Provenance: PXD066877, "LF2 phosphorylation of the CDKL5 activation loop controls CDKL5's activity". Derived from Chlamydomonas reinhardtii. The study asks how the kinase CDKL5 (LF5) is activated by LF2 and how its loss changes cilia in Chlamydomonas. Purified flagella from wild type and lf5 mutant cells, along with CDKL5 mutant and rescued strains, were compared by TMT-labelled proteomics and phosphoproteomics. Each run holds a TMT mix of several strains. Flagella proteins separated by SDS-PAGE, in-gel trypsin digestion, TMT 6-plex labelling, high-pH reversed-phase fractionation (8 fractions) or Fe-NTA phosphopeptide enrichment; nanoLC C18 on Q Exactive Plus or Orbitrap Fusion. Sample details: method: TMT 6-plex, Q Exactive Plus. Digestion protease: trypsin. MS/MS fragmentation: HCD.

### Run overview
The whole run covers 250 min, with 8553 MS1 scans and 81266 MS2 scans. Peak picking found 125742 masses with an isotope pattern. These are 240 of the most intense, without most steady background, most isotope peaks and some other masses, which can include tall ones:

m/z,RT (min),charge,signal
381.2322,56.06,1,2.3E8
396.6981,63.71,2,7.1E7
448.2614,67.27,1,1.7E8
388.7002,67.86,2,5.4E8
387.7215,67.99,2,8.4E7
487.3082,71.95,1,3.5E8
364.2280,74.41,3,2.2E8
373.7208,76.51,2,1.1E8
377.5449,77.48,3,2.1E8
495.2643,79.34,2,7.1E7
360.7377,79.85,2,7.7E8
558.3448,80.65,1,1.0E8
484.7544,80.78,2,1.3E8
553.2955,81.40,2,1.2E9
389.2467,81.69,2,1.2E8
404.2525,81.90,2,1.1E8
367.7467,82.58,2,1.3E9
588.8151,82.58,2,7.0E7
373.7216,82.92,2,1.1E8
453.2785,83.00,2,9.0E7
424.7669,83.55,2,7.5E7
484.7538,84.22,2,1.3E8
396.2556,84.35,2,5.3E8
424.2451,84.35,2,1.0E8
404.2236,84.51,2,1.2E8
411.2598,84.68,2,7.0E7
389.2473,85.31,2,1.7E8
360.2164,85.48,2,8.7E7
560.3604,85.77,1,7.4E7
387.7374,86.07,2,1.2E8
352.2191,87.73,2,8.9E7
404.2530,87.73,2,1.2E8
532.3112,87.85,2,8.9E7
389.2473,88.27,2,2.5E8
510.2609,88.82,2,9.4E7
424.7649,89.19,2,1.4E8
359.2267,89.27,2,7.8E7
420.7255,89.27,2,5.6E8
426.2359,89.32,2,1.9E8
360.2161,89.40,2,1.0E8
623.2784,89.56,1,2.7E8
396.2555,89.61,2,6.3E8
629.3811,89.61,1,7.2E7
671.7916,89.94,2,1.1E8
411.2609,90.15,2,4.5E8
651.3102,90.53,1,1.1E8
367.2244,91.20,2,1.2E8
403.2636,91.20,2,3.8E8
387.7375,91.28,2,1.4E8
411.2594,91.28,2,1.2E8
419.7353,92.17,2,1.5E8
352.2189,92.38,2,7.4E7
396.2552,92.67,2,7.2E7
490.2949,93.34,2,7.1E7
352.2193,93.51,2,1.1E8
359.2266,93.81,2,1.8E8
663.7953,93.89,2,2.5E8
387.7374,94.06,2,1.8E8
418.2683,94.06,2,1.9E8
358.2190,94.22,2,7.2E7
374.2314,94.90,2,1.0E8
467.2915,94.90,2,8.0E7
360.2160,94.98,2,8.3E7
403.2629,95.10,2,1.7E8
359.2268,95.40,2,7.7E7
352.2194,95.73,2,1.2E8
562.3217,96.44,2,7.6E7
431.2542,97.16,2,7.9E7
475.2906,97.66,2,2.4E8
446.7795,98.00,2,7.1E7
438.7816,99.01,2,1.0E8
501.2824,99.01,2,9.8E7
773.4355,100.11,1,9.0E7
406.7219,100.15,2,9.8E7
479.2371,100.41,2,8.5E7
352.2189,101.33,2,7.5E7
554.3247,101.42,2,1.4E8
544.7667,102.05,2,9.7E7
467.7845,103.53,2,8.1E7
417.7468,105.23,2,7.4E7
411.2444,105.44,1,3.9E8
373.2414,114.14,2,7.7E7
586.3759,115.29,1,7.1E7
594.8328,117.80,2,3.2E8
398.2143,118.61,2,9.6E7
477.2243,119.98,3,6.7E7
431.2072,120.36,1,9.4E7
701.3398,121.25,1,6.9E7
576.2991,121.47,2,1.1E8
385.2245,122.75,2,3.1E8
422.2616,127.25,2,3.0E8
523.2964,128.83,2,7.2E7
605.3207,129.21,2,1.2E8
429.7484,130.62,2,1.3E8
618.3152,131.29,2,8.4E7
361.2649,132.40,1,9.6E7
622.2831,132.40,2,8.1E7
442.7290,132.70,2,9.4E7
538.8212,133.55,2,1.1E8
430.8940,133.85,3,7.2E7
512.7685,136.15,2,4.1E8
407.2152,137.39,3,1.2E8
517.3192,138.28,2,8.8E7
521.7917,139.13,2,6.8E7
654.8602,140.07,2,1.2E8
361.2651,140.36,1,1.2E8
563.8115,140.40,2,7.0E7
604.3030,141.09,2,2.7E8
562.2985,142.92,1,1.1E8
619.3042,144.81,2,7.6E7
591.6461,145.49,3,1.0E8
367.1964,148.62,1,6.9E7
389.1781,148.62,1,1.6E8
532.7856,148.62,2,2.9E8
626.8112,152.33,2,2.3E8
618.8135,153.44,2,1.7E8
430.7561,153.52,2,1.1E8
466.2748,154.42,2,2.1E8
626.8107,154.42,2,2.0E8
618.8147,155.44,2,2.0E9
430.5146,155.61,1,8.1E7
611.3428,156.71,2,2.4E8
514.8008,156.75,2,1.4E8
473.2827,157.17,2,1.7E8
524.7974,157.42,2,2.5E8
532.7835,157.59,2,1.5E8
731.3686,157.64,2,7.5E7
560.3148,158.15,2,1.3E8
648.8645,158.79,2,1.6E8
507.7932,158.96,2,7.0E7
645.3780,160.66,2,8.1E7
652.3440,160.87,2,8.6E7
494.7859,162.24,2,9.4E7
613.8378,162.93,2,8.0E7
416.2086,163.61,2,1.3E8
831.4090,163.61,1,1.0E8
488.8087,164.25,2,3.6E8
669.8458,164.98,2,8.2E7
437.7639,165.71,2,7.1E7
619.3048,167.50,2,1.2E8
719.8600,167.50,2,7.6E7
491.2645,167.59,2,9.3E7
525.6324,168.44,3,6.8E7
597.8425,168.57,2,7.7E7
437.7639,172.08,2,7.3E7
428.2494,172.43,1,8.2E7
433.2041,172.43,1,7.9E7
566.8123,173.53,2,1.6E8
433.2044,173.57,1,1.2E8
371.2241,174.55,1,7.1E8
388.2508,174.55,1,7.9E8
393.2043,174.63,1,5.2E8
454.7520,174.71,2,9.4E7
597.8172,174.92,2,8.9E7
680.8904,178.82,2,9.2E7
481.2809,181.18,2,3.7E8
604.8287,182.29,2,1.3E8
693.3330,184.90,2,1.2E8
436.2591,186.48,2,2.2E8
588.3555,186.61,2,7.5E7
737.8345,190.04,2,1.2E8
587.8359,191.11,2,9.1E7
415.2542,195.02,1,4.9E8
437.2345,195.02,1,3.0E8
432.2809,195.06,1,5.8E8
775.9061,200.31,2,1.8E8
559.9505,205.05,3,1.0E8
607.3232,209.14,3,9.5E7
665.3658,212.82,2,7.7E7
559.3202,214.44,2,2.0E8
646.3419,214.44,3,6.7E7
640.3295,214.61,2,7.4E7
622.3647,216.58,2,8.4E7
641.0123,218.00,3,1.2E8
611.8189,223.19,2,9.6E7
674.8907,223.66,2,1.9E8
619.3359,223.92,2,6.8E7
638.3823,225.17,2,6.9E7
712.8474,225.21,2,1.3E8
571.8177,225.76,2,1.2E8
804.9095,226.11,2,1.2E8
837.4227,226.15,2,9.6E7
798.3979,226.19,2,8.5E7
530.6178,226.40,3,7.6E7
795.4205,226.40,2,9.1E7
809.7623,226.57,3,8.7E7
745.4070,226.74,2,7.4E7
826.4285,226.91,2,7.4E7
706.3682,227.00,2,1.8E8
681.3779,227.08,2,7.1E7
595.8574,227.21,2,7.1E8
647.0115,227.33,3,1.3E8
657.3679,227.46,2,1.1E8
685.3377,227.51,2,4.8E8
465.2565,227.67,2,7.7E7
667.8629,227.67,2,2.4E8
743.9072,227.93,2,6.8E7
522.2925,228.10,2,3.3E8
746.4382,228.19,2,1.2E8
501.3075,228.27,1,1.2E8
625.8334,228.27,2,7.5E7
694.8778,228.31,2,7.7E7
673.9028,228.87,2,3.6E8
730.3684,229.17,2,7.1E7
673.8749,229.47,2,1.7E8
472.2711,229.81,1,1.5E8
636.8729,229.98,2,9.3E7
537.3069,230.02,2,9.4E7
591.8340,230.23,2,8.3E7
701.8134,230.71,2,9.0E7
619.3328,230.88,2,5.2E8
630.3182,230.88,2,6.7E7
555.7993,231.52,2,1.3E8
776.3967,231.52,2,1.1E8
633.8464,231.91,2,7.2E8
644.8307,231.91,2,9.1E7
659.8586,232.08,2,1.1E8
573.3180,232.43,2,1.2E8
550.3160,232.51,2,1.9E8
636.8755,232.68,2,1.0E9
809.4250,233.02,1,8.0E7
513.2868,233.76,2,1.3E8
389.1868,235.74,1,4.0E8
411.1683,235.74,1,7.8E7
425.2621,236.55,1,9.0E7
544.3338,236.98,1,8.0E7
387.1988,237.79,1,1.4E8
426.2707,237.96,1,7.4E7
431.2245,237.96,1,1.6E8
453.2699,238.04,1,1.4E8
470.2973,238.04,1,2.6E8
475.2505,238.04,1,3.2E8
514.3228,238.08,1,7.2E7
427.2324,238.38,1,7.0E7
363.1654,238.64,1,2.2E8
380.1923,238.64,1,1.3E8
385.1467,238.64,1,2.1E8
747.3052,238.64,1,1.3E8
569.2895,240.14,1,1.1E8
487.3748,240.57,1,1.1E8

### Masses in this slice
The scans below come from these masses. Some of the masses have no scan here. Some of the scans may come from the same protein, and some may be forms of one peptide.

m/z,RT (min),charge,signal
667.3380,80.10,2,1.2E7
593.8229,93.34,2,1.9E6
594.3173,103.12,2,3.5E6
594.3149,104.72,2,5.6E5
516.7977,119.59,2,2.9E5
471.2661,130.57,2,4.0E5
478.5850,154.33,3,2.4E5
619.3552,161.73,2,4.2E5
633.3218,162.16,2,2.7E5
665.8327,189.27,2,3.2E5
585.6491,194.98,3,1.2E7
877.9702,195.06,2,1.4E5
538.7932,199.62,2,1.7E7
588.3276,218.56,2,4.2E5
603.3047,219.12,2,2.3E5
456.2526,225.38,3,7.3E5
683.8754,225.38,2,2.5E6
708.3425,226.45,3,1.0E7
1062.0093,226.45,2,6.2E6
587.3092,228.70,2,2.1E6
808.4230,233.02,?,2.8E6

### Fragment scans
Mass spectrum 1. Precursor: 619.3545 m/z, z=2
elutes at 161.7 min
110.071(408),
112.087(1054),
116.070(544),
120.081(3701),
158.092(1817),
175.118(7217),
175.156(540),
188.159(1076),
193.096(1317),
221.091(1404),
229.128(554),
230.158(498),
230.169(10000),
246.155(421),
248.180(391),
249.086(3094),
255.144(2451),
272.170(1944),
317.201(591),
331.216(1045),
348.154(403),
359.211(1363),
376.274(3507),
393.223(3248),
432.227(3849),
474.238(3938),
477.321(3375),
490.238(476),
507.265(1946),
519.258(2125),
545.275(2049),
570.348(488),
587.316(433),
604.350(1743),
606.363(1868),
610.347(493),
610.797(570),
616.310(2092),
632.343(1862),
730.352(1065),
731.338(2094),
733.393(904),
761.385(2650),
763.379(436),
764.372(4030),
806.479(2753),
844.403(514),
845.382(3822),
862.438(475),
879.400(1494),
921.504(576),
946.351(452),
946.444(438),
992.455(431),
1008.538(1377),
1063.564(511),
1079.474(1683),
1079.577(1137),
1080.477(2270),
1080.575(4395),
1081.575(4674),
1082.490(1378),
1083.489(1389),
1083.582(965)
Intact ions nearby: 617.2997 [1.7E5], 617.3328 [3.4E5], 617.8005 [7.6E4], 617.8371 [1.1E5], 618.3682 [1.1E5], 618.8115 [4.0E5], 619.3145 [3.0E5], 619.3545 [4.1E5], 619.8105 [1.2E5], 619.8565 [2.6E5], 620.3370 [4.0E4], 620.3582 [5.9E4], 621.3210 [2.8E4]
Proposed sequence: (+229.16)-SDSIETK(+229.16) [99%]
Protein: ATP synthase subunit beta, chloroplastic (atpB, P06541)
Fragment annotation: 230.169: tag ion; 432.227: b2; 376.274: y1; 477.321: y2; 806.479: y5; 761.385: b5; 519.258: b3; 606.363: y3; 632.343: b4; 604.350: a4; 733.393: a5; 317.201: b1; 921.504: y6; 610.347: precursor-H2O++; 862.438: b6
Probably mixed in: (+229.16)-EDAANNFAR/2 at m/z 618.81, with 175.118: y1; 246.155: y2; 393.223: y3; 474.238: b2; 507.265: y4; 545.275: b3; 616.310: b4; 730.352: b5; 763.379: y7

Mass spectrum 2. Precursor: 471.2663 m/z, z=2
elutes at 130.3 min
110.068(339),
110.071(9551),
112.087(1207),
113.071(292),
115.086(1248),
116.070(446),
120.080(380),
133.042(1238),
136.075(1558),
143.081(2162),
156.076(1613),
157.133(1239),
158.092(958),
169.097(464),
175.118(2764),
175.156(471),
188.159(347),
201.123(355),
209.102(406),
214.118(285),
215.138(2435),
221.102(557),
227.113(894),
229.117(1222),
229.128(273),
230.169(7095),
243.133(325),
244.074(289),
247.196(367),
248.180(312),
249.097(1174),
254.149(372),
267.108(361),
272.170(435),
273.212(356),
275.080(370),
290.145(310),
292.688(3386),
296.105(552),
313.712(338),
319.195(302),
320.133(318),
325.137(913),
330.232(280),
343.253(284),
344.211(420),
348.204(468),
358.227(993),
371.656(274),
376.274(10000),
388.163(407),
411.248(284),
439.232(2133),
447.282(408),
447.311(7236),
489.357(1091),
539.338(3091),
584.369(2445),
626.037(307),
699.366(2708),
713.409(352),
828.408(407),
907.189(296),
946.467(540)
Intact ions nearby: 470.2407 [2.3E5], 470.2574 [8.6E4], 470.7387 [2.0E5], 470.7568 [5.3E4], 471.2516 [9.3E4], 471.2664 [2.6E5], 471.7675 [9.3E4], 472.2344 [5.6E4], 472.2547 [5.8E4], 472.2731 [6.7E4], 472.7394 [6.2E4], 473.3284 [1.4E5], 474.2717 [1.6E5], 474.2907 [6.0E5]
Proposed sequence: not identified

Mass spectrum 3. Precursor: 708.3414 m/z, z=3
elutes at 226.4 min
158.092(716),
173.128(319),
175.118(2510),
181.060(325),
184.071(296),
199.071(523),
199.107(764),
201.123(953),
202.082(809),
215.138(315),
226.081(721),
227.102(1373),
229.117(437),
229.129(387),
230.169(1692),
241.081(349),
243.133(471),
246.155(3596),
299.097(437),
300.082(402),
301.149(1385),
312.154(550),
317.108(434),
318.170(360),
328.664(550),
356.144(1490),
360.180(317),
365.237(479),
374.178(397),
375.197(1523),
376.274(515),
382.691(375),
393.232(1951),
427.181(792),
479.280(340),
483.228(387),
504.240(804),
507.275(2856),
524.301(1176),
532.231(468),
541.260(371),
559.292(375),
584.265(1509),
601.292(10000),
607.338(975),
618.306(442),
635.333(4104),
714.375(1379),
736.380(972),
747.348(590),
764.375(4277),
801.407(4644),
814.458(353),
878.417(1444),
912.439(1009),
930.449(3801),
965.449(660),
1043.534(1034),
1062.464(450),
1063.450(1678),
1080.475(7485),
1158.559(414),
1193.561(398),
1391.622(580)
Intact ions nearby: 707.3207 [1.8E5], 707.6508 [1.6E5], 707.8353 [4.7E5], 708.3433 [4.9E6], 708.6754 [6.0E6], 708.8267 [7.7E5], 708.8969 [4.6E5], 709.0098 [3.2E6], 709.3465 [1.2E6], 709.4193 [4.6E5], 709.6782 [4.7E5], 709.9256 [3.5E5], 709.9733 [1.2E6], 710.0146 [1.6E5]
Proposed sequence: (+229.16)-YNQENSDIESLPEEAR [99%]
Protein: Dynein regulatory complex subunit 3 (DRC3, A8IVX2)
Fragment annotation: 601.292: y5; 1080.475: b7; 801.407: y7; 764.375: b4; 635.333: b3; 930.449: y8; 246.155: y2; 507.275: b2; 175.118: y1; 393.232: b1; 230.169: tag ion; 1063.450: b7-NH3; 375.197: y3; 584.265: y5-NH3; 356.144: PEE internal; 878.417: b5; 301.149: y5++; 714.375: y6; 227.102: PE internal; 1043.534: y9; 912.439: y8-H2O; 607.338: a3; 736.380: a4; 201.123: SL internal; 202.082: NS internal; 504.240: y4; 427.181: PEEA internal; 199.107: PE-CO internal; 158.092: y1-NH3; 965.449: b6; 747.348: b4-NH3; 1391.622: b10-H2O; 365.237: a1; 243.133: IE internal; 1062.464: b7-H2O; 618.306: b3-NH3; 229.117: DI internal; 299.097: NSD-H2O internal; 317.108: NSD internal; 1158.559: y10; 1193.561: b8; 229.129: y2-NH3; 479.280: a2; 173.128: SL-CO internal; 215.138: IE-CO internal; 184.071: NS-H2O internal

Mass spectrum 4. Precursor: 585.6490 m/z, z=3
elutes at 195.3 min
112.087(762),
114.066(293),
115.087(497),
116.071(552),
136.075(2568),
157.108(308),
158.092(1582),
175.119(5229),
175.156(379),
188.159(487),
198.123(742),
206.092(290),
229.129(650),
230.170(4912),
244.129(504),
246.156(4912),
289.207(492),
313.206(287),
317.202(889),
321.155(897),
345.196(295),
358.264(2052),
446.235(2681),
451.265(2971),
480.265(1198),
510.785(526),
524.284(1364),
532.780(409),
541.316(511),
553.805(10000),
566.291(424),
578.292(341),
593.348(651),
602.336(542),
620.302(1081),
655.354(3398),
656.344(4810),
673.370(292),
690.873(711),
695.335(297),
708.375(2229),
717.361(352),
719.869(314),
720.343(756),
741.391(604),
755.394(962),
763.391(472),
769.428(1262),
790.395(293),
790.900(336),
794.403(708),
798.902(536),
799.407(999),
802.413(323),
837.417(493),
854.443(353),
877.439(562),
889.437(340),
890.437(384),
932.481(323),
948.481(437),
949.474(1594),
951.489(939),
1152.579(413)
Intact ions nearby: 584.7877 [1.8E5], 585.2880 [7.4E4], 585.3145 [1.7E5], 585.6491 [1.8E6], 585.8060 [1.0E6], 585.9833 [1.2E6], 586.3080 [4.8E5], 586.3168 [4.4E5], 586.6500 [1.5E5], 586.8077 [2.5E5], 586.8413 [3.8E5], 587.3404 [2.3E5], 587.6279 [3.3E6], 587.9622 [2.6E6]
Proposed sequence: (+229.16)-SYLDEK(+229.16)DAEAR [99%]
Protein: Dynein regulatory complex subunit 3 (DRC3, A8IVX2)
Fragment annotation: 175.119: y1; 230.170: tag ion; 246.156: y2; 655.354: b7++; 446.235: y4; 136.075: immonium Y; 708.375: b4; 158.092: y1-NH3; 524.284: y7++; 480.265: b2; 755.394: b9++; 317.202: b1; 112.087: immonium R-NH3; 690.873: b8++; 593.348: b3; 229.129: y2-NH3; 602.336: DEK(+229.16) internal; 837.417: b5; 289.207: a1; 717.361: DEK(+229.16)D internal; 719.869: y10++; 157.108: y1-H2O; 673.370: EK(+229.16)DA internal

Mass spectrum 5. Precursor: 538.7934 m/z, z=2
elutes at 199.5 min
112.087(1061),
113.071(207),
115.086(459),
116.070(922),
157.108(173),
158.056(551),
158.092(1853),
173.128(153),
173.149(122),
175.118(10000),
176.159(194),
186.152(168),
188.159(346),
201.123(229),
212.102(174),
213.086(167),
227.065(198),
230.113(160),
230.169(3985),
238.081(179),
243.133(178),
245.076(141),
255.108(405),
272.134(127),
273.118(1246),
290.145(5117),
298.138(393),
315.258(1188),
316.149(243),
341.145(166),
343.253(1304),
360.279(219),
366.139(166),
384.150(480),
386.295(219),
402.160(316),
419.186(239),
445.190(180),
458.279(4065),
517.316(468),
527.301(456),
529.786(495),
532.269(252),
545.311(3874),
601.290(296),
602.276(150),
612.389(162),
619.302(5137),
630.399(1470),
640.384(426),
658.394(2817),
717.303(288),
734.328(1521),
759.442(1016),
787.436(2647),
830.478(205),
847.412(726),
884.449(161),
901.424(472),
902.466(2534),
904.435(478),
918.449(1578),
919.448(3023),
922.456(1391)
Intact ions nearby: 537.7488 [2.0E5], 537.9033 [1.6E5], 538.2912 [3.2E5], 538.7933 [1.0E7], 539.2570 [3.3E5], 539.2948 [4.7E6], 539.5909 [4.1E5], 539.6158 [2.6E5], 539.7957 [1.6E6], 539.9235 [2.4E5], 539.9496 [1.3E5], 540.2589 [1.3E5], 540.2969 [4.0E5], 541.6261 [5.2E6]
Proposed sequence: (+229.16)-IDSLEDR [99%]
Protein: Dynein regulatory complex subunit 3 (DRC3, A8IVX2)
Fragment annotation: 175.118: y1; 619.302: y5; 290.145: y2; 458.279: b2; 230.169: tag ion; 545.311: b3; 658.394: b4; 787.436: b5; 902.466: b6; 158.092: y1-NH3; 734.328: y6; 630.399: a4; 343.253: b1; 273.118: y2-NH3; 315.258: a1; 112.087: immonium R-NH3; 759.442: a5; 529.786: precursor-H2O++; 517.316: a3; 527.301: b3-H2O; 640.384: b4-H2O; 298.138: DSL-H2O internal; 402.160: y3-NH3; 601.290: y5-H2O; 717.303: y6-NH3; 532.269: y4; 316.149: DSL internal; 419.186: y3; 201.123: SL internal; 227.065: ED-H2O internal; 445.190: DSLE internal; 243.133: LE internal; 157.108: y1-H2O; 884.449: b6-H2O; 173.128: SL-CO internal; 602.276: y5-NH3; 245.076: ED internal; 272.134: y2-H2O

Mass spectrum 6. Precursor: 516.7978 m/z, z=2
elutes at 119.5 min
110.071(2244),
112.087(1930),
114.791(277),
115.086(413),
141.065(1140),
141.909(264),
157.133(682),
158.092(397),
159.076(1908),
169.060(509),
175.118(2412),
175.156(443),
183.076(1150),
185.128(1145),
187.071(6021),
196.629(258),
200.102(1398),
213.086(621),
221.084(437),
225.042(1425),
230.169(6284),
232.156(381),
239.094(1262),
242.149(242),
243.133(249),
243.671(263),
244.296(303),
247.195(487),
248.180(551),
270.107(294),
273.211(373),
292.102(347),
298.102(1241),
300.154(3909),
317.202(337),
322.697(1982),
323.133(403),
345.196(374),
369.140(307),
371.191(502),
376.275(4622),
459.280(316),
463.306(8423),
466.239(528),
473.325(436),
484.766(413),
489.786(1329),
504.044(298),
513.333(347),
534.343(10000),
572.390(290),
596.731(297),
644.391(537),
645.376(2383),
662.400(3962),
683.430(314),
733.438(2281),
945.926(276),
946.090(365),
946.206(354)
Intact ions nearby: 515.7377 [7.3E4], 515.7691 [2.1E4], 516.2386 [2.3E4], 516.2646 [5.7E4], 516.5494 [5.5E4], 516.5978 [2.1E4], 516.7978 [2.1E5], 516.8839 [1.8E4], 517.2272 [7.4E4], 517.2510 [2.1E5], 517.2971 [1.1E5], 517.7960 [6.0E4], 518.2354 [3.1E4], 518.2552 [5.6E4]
Proposed sequence: GELAQASK(+229.16) [99%]
Protein: Calpain catalytic domain-containing protein (CHLRE_17g728300v5, A0A2K3CQR8)
Fragment annotation: 534.343: y3; 463.306: y2; 230.169: tag ion; 187.071: b2; 376.275: y1; 662.400: y4; 300.154: b3; 645.376: y4-NH3; 733.438: y5; 322.697: y4-H2O++; 159.076: a2; 200.102: AQ internal; 185.128: LA internal; 157.133: LA-CO internal; 644.391: y4-H2O; 169.060: b2-H2O; 371.191: b4; 243.133: EL internal

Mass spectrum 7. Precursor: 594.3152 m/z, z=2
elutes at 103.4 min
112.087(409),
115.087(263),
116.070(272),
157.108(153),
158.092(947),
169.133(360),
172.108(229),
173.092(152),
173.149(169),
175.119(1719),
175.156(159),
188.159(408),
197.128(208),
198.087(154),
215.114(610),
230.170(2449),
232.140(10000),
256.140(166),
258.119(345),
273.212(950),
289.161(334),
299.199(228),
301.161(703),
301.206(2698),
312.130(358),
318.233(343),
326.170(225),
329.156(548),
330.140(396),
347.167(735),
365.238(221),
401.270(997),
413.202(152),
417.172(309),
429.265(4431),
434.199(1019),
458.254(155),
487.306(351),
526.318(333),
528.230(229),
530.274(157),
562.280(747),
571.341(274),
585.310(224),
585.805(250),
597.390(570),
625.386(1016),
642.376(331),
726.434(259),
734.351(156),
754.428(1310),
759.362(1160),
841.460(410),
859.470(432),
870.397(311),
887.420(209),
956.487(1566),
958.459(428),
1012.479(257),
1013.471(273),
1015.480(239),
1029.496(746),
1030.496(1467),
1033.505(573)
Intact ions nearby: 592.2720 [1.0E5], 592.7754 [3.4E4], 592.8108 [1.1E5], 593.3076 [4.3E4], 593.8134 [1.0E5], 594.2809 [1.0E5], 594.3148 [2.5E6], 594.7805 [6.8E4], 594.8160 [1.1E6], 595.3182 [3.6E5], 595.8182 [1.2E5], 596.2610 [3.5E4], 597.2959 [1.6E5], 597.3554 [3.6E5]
Proposed sequence: (+229.16)-AQPVESN(+0.98)GR [99%]
Protein: Calpain catalytic domain-containing protein (CHLRE_17g728300v5, A0A2K3CQR8)
Fragment annotation: 232.140: y2; 429.265: b2; 301.206: b1; 230.170: tag ion; 175.119: y1; 956.487: b7; 754.428: b5; 759.362: y7; 434.199: y4; 625.386: b4; 401.270: a2; 273.212: a1; 158.092: y1-NH3; 347.167: y3; 215.114: y2-NH3; 597.390: a4; 329.156: y3-H2O; 841.460: b6; 112.087: immonium R-NH3; 330.140: y3-NH3; 169.133: PV-CO internal; 526.318: b3; 870.397: y8-NH3; 417.172: y4-NH3; 726.434: a5; 585.805: precursor-NH3++; 528.230: PVESN(+0.98) internal; 326.170: PVE internal; 585.310: precursor-H2O++; 887.420: y8; 197.128: PV internal; 157.108: y1-H2O; 413.202: PVES internal

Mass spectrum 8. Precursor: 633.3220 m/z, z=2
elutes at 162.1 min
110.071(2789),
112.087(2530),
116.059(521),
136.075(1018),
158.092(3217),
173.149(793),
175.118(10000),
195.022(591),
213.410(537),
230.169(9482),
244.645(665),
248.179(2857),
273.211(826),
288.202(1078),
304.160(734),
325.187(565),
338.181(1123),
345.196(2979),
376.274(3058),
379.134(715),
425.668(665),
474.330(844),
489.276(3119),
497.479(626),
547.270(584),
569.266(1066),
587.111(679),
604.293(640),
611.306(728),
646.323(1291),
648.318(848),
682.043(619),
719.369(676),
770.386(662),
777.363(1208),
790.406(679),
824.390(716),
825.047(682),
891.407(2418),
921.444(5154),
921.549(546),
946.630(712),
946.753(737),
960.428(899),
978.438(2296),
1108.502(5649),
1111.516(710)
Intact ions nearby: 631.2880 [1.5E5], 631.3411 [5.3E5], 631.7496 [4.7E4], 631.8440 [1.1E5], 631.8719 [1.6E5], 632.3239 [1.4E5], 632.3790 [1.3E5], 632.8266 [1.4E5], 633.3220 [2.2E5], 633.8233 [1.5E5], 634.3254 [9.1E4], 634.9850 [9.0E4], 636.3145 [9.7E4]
Proposed sequence: (+229.16)-DMATEGGSIR [99%]
Protein: Ankyrin repeat domain-containing protein 54 (CHLRE_16g682450v5, A0A2K3CUY8)
Fragment annotation: 175.118: y1; 230.169: tag ion; 921.444: y9; 158.092: y1-NH3; 489.276: y5; 345.196: b1; 112.087: immonium R-NH3; 891.407: b7; 978.438: b8; 777.363: b5; 288.202: y2; 960.428: b8-H2O; 648.318: b4; 790.406: y8; 719.369: y7; 547.270: b3

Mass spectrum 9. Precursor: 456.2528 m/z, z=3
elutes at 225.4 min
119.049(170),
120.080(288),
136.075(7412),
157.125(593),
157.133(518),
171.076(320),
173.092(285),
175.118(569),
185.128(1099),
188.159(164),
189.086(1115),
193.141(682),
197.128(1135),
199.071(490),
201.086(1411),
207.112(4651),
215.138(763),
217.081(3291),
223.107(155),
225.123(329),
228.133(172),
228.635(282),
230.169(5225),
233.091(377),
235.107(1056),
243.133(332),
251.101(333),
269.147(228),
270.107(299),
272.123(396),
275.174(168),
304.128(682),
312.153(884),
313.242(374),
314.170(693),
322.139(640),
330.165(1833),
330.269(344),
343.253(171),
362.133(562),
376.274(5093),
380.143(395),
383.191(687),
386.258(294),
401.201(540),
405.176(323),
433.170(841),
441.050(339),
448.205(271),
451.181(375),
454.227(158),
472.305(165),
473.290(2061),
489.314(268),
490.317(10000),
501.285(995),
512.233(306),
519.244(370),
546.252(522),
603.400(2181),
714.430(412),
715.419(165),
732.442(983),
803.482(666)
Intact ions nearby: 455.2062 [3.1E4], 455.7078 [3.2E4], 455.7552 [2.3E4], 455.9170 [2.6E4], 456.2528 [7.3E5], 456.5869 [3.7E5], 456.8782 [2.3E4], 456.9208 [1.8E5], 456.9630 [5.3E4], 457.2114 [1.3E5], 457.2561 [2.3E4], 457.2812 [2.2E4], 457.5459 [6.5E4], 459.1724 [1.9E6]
Proposed sequence: AYSELAEINK(+229.16) [99%]
Protein: Dynein regulatory complex subunit 3 (DRC3, A8IVX2)
Fragment annotation: 490.317: y2; 136.075: immonium Y; 230.169: tag ion; 376.274: y1; 207.112: a2; 217.081: SE internal; 603.400: y3; 473.290: y2-NH3; 330.165: SEL internal; 201.086: AE internal; 189.086: SE-CO internal; 185.128: LA internal; 235.107: b2; 732.442: y4; 312.153: SEL-H2O internal; 433.170: b4-H2O; 215.138: EL-CO internal; 314.170: ELA internal; 304.128: b3-H2O; 803.482: y5; 322.139: b3; 362.133: YSE-H2O internal; 401.201: SELA internal; 546.252: b5-H2O; 157.133: LA-CO internal; 199.071: SE-H2O internal; 714.430: y4-H2O; 380.143: YSE internal; 233.091: YS-H2O internal; 451.181: b4; 251.101: YS internal; 243.133: EL internal; 225.123: EL-H2O internal; 173.092: AE-CO internal; 228.133: IN internal; 472.305: y2-H2O; 715.419: y4-NH3; 223.107: YS-CO internal

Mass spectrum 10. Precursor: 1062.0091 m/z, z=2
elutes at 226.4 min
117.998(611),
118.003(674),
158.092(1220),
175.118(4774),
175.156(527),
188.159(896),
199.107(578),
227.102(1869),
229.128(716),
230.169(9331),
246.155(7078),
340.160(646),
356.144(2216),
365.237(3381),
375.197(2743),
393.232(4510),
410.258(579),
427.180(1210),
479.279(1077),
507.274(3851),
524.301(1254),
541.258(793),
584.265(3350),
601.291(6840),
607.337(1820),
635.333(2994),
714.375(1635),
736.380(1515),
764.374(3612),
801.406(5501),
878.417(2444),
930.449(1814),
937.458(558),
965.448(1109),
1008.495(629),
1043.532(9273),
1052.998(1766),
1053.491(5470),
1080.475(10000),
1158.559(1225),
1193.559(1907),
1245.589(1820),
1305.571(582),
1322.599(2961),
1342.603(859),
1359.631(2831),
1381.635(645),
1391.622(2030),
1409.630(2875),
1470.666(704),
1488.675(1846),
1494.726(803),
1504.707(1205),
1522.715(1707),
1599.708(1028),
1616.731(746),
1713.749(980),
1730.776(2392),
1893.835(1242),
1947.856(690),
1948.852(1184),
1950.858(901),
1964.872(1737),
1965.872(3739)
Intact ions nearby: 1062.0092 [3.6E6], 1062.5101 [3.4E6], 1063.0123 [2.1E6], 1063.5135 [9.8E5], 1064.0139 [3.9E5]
The same neutral mass as scan 3, at another charge and at about the same time. Shared peaks include that scan's y2, y3, y5, y6, y7, y8, y9 and y10.
Proposed sequence: (+229.16)-YNQENSDIESLPEEAR [99%]
Protein: Dynein regulatory complex subunit 3 (DRC3, A8IVX2)
Fragment annotation: 1080.475: b7; 230.169: tag ion; 1043.532: y9; 246.155: y2; 601.291: y5; 801.406: y7; 1053.491: precursor-NH3++; 175.118: y1; 393.232: b1; 507.274: b2; 764.374: b4; 365.237: a1; 584.265: y5-NH3; 635.333: b3; 1322.599: b9; 1409.630: b10; 1359.631: y12; 375.197: y3; 878.417: b5; 1730.776: y15; 356.144: PEE internal; 1391.622: b10-H2O; 1193.559: b8; 227.102: PE internal; 1488.675: y13; 607.337: a3; 1245.589: y11; 930.449: y8; 1052.998: precursor-H2O++; 1522.715: b11; 714.375: y6; 736.380: a4; 1158.559: y10; 158.092: y1-NH3; 427.180: PEEA internal; 1504.707: b11-H2O; 965.448: b6; 479.279: a2; 1599.708: y14-NH3; 1713.749: y15-NH3; 1342.603: y12-NH3; 1494.726: a11; 1616.731: y14; 229.128: y2-NH3; 1470.666: y13-H2O; 1381.635: a10; 1305.571: b9-NH3; 199.107: PE-CO internal; 937.458: a6

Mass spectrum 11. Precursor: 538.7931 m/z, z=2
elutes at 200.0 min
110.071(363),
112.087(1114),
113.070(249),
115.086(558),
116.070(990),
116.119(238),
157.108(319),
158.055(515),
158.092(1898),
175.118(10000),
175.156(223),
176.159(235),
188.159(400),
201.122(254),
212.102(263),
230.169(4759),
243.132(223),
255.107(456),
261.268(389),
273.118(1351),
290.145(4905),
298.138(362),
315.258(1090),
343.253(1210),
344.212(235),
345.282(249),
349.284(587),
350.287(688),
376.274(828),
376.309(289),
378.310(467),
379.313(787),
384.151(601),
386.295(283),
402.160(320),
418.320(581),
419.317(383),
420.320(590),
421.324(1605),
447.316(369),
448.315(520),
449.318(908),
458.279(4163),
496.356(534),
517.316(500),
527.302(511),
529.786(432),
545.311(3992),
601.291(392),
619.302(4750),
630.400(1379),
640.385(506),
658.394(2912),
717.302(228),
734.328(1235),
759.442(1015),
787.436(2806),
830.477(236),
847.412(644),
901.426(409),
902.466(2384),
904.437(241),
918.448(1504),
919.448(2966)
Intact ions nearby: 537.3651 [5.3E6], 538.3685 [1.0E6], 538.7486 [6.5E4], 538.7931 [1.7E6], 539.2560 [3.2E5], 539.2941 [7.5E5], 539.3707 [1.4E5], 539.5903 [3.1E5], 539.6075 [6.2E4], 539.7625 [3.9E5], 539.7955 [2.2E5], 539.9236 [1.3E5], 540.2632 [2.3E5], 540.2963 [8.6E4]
Same precursor as scan 5. Shared peaks include that scan's b3, b4, b5, b6, y1, y2, y5 and y6.
Proposed sequence: (+229.16)-IDSLEDR [99%]
Protein: Dynein regulatory complex subunit 3 (DRC3, A8IVX2)
Fragment annotation: 175.118: y1; 290.145: y2; 230.169: tag ion; 619.302: y5; 458.279: b2; 545.311: b3; 658.394: b4; 787.436: b5; 902.466: b6; 158.092: y1-NH3; 630.400: a4; 273.118: y2-NH3; 734.328: y6; 343.253: b1; 112.087: immonium R-NH3; 315.258: a1; 759.442: a5; 527.302: b3-H2O; 640.385: b4-H2O; 517.316: a3; 529.786: precursor-H2O++; 601.291: y5-H2O; 402.160: y3-NH3; 157.108: y1-H2O; 201.122: SL internal; 717.302: y6-NH3; 243.132: LE internal

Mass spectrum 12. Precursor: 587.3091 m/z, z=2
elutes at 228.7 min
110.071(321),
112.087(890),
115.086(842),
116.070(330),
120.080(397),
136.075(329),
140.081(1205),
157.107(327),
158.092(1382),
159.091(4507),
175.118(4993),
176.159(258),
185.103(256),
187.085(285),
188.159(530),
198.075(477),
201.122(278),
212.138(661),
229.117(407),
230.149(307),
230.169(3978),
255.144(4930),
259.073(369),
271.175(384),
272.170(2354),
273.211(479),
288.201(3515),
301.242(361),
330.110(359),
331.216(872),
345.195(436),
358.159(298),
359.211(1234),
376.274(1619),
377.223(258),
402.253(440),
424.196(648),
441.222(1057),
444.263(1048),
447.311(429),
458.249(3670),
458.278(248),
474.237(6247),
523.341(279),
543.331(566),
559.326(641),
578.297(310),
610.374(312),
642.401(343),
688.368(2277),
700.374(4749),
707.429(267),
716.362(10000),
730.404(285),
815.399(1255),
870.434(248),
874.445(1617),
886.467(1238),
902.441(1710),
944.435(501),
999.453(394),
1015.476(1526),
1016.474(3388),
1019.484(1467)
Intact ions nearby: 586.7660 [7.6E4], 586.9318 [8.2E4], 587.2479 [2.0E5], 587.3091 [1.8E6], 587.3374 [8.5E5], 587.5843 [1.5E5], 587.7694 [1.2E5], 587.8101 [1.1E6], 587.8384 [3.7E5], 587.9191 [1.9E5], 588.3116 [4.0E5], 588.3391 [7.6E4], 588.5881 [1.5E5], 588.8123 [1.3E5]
Proposed sequence: (+229.16)-EDLEWPR [95%]
Protein: Dynein regulatory complex subunit 3 (DRC3, A8IVX2)
Fragment annotation: 716.362: b4; 474.237: b2; 175.118: y1; 255.144: y2-NH3; 700.374: y5; 159.091: immonium W; 230.169: tag ion; 458.249: y3; 272.170: y2; 688.368: a4; 902.441: b5; 874.445: a5; 158.092: y1-NH3; 815.399: y6; 359.211: b1; 441.222: y3-NH3; 112.087: immonium R-NH3; 331.216: a1; 559.326: a3; 229.117: DL internal; 157.107: y1-H2O; 578.297: precursor-H2O++; 358.159: DLE internal; 201.122: DL-CO internal
Probably mixed in: (+229.16)-VDVVEDIR/2 at m/z 587.34, with 288.201: y2; 444.263: b2; 543.331: b3; 642.401: b4; 730.404: y6; 886.467: b6

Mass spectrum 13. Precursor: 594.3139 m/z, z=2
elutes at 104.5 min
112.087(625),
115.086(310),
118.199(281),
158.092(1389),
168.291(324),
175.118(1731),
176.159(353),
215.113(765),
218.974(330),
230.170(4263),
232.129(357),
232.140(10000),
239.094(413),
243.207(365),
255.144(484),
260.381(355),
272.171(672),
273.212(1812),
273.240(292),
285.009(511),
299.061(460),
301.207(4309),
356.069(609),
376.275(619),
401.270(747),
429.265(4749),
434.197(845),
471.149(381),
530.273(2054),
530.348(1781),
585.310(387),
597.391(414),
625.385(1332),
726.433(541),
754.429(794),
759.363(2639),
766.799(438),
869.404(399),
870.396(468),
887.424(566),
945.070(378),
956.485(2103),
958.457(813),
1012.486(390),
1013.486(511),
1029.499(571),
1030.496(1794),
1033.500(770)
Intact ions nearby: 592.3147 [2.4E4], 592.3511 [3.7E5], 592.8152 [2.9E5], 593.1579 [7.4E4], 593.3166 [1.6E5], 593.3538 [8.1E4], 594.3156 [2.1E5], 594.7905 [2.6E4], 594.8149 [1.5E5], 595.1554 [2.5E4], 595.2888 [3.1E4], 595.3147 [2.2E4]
The same precursor as scan 7. Recurring here: scan 7's b4, b5, b7, y1, y2, y4, y7 and y8.
Proposed sequence: (+229.16)-AQPVESN(+0.98)GR [99%]
Protein: Calpain catalytic domain-containing protein (CHLRE_17g728300v5, A0A2K3CQR8)
Fragment annotation: 232.140: y2; 429.265: b2; 301.207: b1; 230.170: tag ion; 759.363: y7; 956.485: b7; 273.212: a1; 175.118: y1; 158.092: y1-NH3; 625.385: b4; 434.197: y4; 754.429: b5; 215.113: y2-NH3; 401.270: a2; 112.087: immonium R-NH3; 887.424: y8; 726.433: a5; 870.396: y8-NH3; 597.391: a4; 869.404: y8-H2O; 585.310: precursor-H2O++

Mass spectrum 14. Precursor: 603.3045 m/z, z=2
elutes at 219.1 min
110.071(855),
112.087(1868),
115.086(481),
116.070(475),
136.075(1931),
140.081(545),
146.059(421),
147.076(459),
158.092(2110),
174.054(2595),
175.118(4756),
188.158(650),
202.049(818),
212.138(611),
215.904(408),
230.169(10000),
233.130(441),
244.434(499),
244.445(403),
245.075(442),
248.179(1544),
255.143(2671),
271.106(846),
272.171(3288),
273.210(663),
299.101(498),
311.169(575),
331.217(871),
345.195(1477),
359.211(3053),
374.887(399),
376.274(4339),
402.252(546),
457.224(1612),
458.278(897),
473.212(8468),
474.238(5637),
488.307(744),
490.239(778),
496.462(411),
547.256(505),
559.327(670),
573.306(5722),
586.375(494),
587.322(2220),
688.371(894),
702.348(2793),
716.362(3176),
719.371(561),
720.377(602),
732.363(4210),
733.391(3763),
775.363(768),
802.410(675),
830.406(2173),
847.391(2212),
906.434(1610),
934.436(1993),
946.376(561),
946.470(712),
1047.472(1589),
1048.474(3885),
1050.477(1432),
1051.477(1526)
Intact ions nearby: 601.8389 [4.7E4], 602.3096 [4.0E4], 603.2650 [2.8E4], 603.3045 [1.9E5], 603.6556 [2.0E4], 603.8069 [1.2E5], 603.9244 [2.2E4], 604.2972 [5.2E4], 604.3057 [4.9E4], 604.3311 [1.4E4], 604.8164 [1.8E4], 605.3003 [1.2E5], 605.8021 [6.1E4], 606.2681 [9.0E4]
Relative to scan 12, this peptide measures about 31.99 Da heavier. Recurring here: scan 12's b1, b2, b4, y1 and y2. Moved by the same mass: that scan's b5 to 934.436, y3 to 490.239, y5 to 732.363, y6 to 847.391.
Proposed sequence: (+229.16)-EDLEW(+31.99)PR [90%]
Protein: Dynein regulatory complex subunit 3 (DRC3, A8IVX2)
Fragment annotation: 230.169: tag ion; 473.212: y3-NH3; 474.238: b2; 175.118: y1; 732.363: y5; 272.171: y2; 716.362: b4; 359.211: b1; 255.143: y2-NH3; 587.322: b3; 847.391: y6; 158.092: y1-NH3; 934.436: b5; 112.087: immonium R-NH3; 906.434: a5; 688.371: a4; 331.217: a1; 490.239: y3; 559.327: a3

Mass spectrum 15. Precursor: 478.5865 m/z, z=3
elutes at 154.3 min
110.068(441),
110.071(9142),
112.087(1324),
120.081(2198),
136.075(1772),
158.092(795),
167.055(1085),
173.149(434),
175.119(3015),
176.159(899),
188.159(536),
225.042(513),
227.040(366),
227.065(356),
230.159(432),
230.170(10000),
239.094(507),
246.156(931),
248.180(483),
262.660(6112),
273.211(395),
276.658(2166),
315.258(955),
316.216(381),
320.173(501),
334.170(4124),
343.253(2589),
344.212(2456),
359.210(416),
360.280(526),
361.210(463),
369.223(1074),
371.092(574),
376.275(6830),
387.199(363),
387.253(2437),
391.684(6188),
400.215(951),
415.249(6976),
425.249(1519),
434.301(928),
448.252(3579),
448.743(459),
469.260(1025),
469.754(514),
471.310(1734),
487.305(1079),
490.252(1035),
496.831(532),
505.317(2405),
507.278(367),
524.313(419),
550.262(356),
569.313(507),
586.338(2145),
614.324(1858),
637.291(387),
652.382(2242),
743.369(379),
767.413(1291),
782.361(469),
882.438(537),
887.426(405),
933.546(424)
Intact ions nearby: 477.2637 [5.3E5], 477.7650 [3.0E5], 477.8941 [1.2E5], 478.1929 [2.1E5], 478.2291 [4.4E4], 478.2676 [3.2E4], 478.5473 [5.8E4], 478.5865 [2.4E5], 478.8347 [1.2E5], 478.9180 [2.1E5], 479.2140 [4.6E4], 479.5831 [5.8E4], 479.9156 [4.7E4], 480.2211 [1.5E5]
Proposed sequence: (+229.16)-NAHDDFEK(+229.16) [99%]
Protein: Uncharacterized protein (CHLRE_12g522100v5, A8J5U5)
Fragment annotation: 230.170: tag ion; 110.071: immonium H; 415.249: b2; 376.275: y1; 391.684: b5++; 334.170: b4++; 344.212: b1; 387.253: a2; 505.317: y2; 652.382: y3; 120.081: immonium F; 276.658: b3++; 767.413: y4; 487.305: y2-H2O; 882.438: y5; 782.361: b5; 524.313: a3; 316.216: a1

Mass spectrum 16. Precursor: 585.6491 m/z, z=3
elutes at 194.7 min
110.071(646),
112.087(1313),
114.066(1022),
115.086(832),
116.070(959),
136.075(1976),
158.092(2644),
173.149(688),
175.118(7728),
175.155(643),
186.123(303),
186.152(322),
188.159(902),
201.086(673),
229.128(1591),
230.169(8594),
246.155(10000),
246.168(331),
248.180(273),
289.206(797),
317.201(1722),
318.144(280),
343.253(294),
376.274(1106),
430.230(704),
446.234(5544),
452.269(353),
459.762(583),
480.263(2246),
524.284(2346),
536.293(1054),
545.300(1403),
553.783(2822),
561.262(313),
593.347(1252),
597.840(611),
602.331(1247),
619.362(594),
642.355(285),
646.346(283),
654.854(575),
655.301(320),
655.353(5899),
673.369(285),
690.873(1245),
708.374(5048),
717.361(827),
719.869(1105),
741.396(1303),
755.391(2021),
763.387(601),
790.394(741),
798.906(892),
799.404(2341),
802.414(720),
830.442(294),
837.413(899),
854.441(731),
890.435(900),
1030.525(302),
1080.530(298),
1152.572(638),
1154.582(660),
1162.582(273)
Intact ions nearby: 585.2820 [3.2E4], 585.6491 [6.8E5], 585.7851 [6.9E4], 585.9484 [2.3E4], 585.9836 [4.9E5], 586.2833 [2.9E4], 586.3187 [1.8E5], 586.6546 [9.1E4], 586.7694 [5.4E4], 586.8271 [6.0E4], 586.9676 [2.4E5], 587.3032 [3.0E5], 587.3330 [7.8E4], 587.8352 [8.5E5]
Same precursor as scan 4. The peaks in common include scan 4's b7++, b8++, b9++, y1, y2, y4, y7++ and y10++.
Proposed sequence: (+229.16)-SYLDEK(+229.16)DAEAR [99%]
Protein: Dynein regulatory complex subunit 3 (DRC3, A8IVX2)
Fragment annotation: 246.155: y2; 230.169: tag ion; 175.118: y1; 655.353: b7++; 446.234: y4; 708.374: b4; 158.092: y1-NH3; 524.284: y7++; 480.263: b2; 755.391: b9++; 136.075: immonium Y; 317.201: b1; 229.128: y2-NH3; 112.087: immonium R-NH3; 593.347: b3; 602.331: DEK(+229.16) internal; 690.873: b8++; 719.869: y10++; 837.413: b5; 717.361: DEK(+229.16)D internal; 289.206: a1; 201.086: AE internal; 597.840: b6++; 459.762: y6++; 452.269: a2; 561.262: y5; 1030.525: y7-NH3; 673.369: EK(+229.16)DA internal; 646.346: b7-H2O++; 1162.582: y8

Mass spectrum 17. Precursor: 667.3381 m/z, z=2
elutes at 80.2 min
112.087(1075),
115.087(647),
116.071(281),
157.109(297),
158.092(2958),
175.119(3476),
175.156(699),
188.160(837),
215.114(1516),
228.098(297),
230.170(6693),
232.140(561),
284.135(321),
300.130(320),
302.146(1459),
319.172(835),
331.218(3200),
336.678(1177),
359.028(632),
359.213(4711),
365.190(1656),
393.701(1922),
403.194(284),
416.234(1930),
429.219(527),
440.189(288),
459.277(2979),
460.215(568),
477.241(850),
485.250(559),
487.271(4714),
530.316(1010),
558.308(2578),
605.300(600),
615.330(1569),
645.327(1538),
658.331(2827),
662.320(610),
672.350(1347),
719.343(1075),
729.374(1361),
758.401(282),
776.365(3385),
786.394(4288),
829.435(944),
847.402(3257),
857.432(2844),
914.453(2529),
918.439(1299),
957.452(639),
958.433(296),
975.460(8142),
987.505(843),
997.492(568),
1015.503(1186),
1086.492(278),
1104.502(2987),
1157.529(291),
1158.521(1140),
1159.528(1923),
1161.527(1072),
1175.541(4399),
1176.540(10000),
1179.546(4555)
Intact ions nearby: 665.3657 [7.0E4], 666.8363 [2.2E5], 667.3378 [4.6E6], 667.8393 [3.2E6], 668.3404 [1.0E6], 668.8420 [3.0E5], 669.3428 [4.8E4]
Proposed sequence: (+229.16)-EGAAGGGGAGTSGR [99%]
Protein: Calpain catalytic domain-containing protein (CHLRE_17g728300v5, A0A2K3CQR8)
Fragment annotation: 975.460: y13; 230.170: tag ion; 487.271: b3; 359.213: b1; 786.394: b8; 175.119: y1; 776.365: y10; 847.402: y11; 331.218: a1; 459.277: a3; 158.092: y1-NH3; 857.432: b9; 658.331: precursor-H2O++; 558.308: b4; 914.453: b10; 416.234: b2; 615.330: b5; 215.114: y2-NH3; 302.146: y3-NH3; 729.374: b7; 672.350: b6; 918.439: y12; 1015.503: b11; 112.087: immonium R-NH3; 719.343: y9; 530.316: a4; 829.435: a9; 477.241: y5; 987.505: a11; 319.172: y3; 957.452: y13-H2O; 662.320: y8; 605.300: y7; 997.492: b11-H2O; 460.215: y5-NH3; 232.140: y2; 157.109: y1-H2O; 958.433: y13-NH3; 403.194: y4-NH3; 758.401: a8

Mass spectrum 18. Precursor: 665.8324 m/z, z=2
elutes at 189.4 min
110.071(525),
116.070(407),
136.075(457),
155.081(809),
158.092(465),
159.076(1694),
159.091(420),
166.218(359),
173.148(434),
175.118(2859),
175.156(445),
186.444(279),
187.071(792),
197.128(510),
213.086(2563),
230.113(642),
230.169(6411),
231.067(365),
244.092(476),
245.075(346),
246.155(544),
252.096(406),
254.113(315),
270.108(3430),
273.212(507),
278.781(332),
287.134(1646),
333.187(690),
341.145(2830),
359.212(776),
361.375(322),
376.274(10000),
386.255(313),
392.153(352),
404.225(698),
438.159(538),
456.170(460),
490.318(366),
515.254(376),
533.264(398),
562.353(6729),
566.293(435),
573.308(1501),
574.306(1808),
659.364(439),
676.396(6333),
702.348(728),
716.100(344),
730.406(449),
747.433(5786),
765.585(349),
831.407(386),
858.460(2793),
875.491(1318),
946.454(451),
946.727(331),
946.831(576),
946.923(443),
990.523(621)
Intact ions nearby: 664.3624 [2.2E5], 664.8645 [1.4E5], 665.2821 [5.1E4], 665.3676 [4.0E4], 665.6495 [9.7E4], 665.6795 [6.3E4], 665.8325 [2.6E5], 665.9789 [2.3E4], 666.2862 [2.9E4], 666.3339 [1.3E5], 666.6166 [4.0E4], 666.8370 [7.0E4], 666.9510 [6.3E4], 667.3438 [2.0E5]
Proposed sequence: DAGPDQANWK(+229.16) [99%]
Protein: Calpain catalytic domain-containing protein (CHLRE_17g728300v5, A0A2K3CQR8)
Fragment annotation: 376.274: y1; 562.353: y2; 230.169: tag ion; 676.396: y3; 747.433: y4; 270.108: GPD internal; 341.145: b4; 858.460: y5-NH3; 213.086: PD internal; 159.076: a2; 875.491: y5; 155.081: GP internal; 187.071: b2; 990.523: y6; 438.159: b5-H2O; 244.092: b3; 456.170: b5; 730.406: y4-NH3; 659.364: y3-NH3; 159.091: immonium W

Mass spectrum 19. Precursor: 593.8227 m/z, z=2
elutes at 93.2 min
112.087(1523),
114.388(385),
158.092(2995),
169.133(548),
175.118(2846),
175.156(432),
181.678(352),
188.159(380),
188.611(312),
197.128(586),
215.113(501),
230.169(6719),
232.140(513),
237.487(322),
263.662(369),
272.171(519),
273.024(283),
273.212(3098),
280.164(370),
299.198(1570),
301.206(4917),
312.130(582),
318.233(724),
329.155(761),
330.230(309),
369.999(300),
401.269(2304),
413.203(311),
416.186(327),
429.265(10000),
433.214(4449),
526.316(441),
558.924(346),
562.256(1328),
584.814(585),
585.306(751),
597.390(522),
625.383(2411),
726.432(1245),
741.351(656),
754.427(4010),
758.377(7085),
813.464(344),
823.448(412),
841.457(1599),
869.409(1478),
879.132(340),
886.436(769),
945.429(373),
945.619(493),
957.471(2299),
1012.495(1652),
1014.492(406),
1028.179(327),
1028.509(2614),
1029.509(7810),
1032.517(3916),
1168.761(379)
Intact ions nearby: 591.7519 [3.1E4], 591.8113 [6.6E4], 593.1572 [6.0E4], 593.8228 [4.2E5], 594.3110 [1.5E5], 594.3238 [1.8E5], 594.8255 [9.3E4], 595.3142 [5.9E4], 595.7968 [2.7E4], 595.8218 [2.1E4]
Compared with scan 13, this peptide measures about 0.98 Da lighter. The peaks in common include scan 13's b1, b2, b4, b5, y1 and y2. Moved by the same mass: that scan's y4 to 433.214, y7 to 758.377, y8 to 886.436.
Proposed sequence: (+229.16)-AQPVESNGR [99%]
Protein: Calpain catalytic domain-containing protein (CHLRE_17g728300v5, A0A2K3CQR8)
Fragment annotation: 429.265: b2; 758.377: y7; 230.169: tag ion; 301.206: b1; 433.214: y4; 754.427: b5; 273.212: a1; 158.092: y1-NH3; 175.118: y1; 625.383: b4; 401.269: a2; 841.457: b6; 112.087: immonium R-NH3; 869.409: y8-NH3; 562.256: y5; 726.432: a5; 886.436: y8; 329.155: y3-NH3; 585.306: precursor-NH3++; 741.351: y7-NH3; 197.128: PV internal; 584.814: precursor-H2O++; 169.133: PV-CO internal; 597.390: a4; 232.140: y2; 215.113: y2-NH3; 526.316: b3; 823.448: b6-H2O; 813.464: a6; 416.186: y4-NH3; 413.203: PVES internal

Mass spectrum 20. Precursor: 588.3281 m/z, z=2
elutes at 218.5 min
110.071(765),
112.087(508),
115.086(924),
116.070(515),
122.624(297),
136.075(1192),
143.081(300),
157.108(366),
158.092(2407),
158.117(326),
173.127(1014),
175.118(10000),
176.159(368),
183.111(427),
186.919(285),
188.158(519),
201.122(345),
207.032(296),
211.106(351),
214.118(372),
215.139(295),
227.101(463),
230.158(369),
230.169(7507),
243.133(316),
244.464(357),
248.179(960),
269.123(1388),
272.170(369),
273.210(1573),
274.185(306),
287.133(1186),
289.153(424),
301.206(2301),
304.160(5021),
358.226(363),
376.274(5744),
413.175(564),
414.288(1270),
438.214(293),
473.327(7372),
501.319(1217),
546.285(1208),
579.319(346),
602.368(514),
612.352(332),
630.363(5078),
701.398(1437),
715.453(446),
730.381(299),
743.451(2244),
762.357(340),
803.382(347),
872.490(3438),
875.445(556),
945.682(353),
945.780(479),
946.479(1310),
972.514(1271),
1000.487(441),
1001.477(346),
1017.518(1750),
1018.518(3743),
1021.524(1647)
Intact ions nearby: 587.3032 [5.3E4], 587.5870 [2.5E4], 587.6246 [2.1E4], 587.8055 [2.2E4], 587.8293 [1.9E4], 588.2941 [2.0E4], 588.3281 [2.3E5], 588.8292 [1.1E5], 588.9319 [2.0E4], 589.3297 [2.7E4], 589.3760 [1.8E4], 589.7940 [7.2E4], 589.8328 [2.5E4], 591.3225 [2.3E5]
Proposed sequence: (+229.16)-ALSELEER [95%]
Protein: Ankyrin repeat domain-containing protein 54 (CHLRE_16g682450v5, A0A2K3CUY8)
Fragment annotation: 175.118: y1; 230.169: tag ion; 473.327: a3; 630.363: b4; 304.160: y2; 872.490: b6; 158.092: y1-NH3; 301.206: b1; 743.451: b5; 273.210: a1; 414.288: b2; 501.319: b3; 546.285: y4; 287.133: y2-NH3; 173.127: LS-CO internal; 875.445: y7; 602.368: a4; 112.087: immonium R-NH3; 715.453: a5; 183.111: LS-H2O internal; 157.108: y1-H2O; 579.319: precursor-H2O++; 201.122: LS internal; 762.357: y6; 612.352: b4-H2O; 243.133: EL internal; 215.139: EL-CO internal

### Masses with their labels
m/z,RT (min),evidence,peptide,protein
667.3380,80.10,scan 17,(+229.16)-EGAAGGGGAGTSGR,Calpain catalytic domain-containing protein (A0A2K3CQR8)
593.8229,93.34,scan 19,(+229.16)-AQPVESNGR,Calpain catalytic domain-containing protein (A0A2K3CQR8)
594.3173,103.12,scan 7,(+229.16)-AQPVESN(+0.98)GR,Calpain catalytic domain-containing protein (A0A2K3CQR8)
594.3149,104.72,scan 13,(+229.16)-AQPVESN(+0.98)GR,Calpain catalytic domain-containing protein (A0A2K3CQR8)
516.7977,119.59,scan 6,GELAQASK(+229.16),Calpain catalytic domain-containing protein (A0A2K3CQR8)
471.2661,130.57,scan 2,unknown,-
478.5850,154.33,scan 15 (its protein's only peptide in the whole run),(+229.16)-NAHDDFEK(+229.16),Uncharacterized protein (A8J5U5) (rests on one peptide)
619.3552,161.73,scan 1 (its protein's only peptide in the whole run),(+229.16)-SDSIETK(+229.16),atpB (rests on one peptide)
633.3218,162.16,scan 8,(+229.16)-DMATEGGSIR,Ankyrin repeat domain-containing protein 54 (A0A2K3CUY8)
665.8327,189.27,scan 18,DAGPDQANWK(+229.16),Calpain catalytic domain-containing protein (A0A2K3CQR8)
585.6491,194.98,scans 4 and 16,(+229.16)-SYLDEK(+229.16)DAEAR,DRC3
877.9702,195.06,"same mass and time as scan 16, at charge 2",(+229.16)-SYLDEK(+229.16)DAEAR,DRC3
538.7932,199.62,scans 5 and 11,(+229.16)-IDSLEDR,DRC3
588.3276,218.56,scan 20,(+229.16)-ALSELEER,Ankyrin repeat domain-containing protein 54 (A0A2K3CUY8)
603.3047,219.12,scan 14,(+229.16)-EDLEW(+31.99)PR,DRC3
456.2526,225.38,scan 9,AYSELAEINK(+229.16),DRC3
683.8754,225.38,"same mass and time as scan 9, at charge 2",AYSELAEINK(+229.16),DRC3
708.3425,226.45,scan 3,(+229.16)-YNQENSDIESLPEEAR,DRC3
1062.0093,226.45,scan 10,(+229.16)-YNQENSDIESLPEEAR,DRC3
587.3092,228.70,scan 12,(+229.16)-EDLEWPR,DRC3
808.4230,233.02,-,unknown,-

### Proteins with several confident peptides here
- Scans 3, 4, 5, 9, 10, 11, 12, 14 and 16: 5 peptides of Dynein regulatory complex subunit 3 (DRC3, A8IVX2). These scans cover residues 256-262, 311-321, 384-393, 425-440 and 464-470 of its 524 residues.
- Scans 6, 7, 13, 17, 18 and 19: 4 peptides of Calpain catalytic domain-containing protein (CHLRE_17g728300v5, A0A2K3CQR8). These scans cover residues 211-220, 224-231, 310-318 and 748-761 of its 951 residues.
- Scans 8 and 20: 2 peptides of Ankyrin repeat domain-containing protein 54 (CHLRE_16g682450v5, A0A2K3CUY8). These scans cover residues 236-243 and 539-548 of its 982 residues.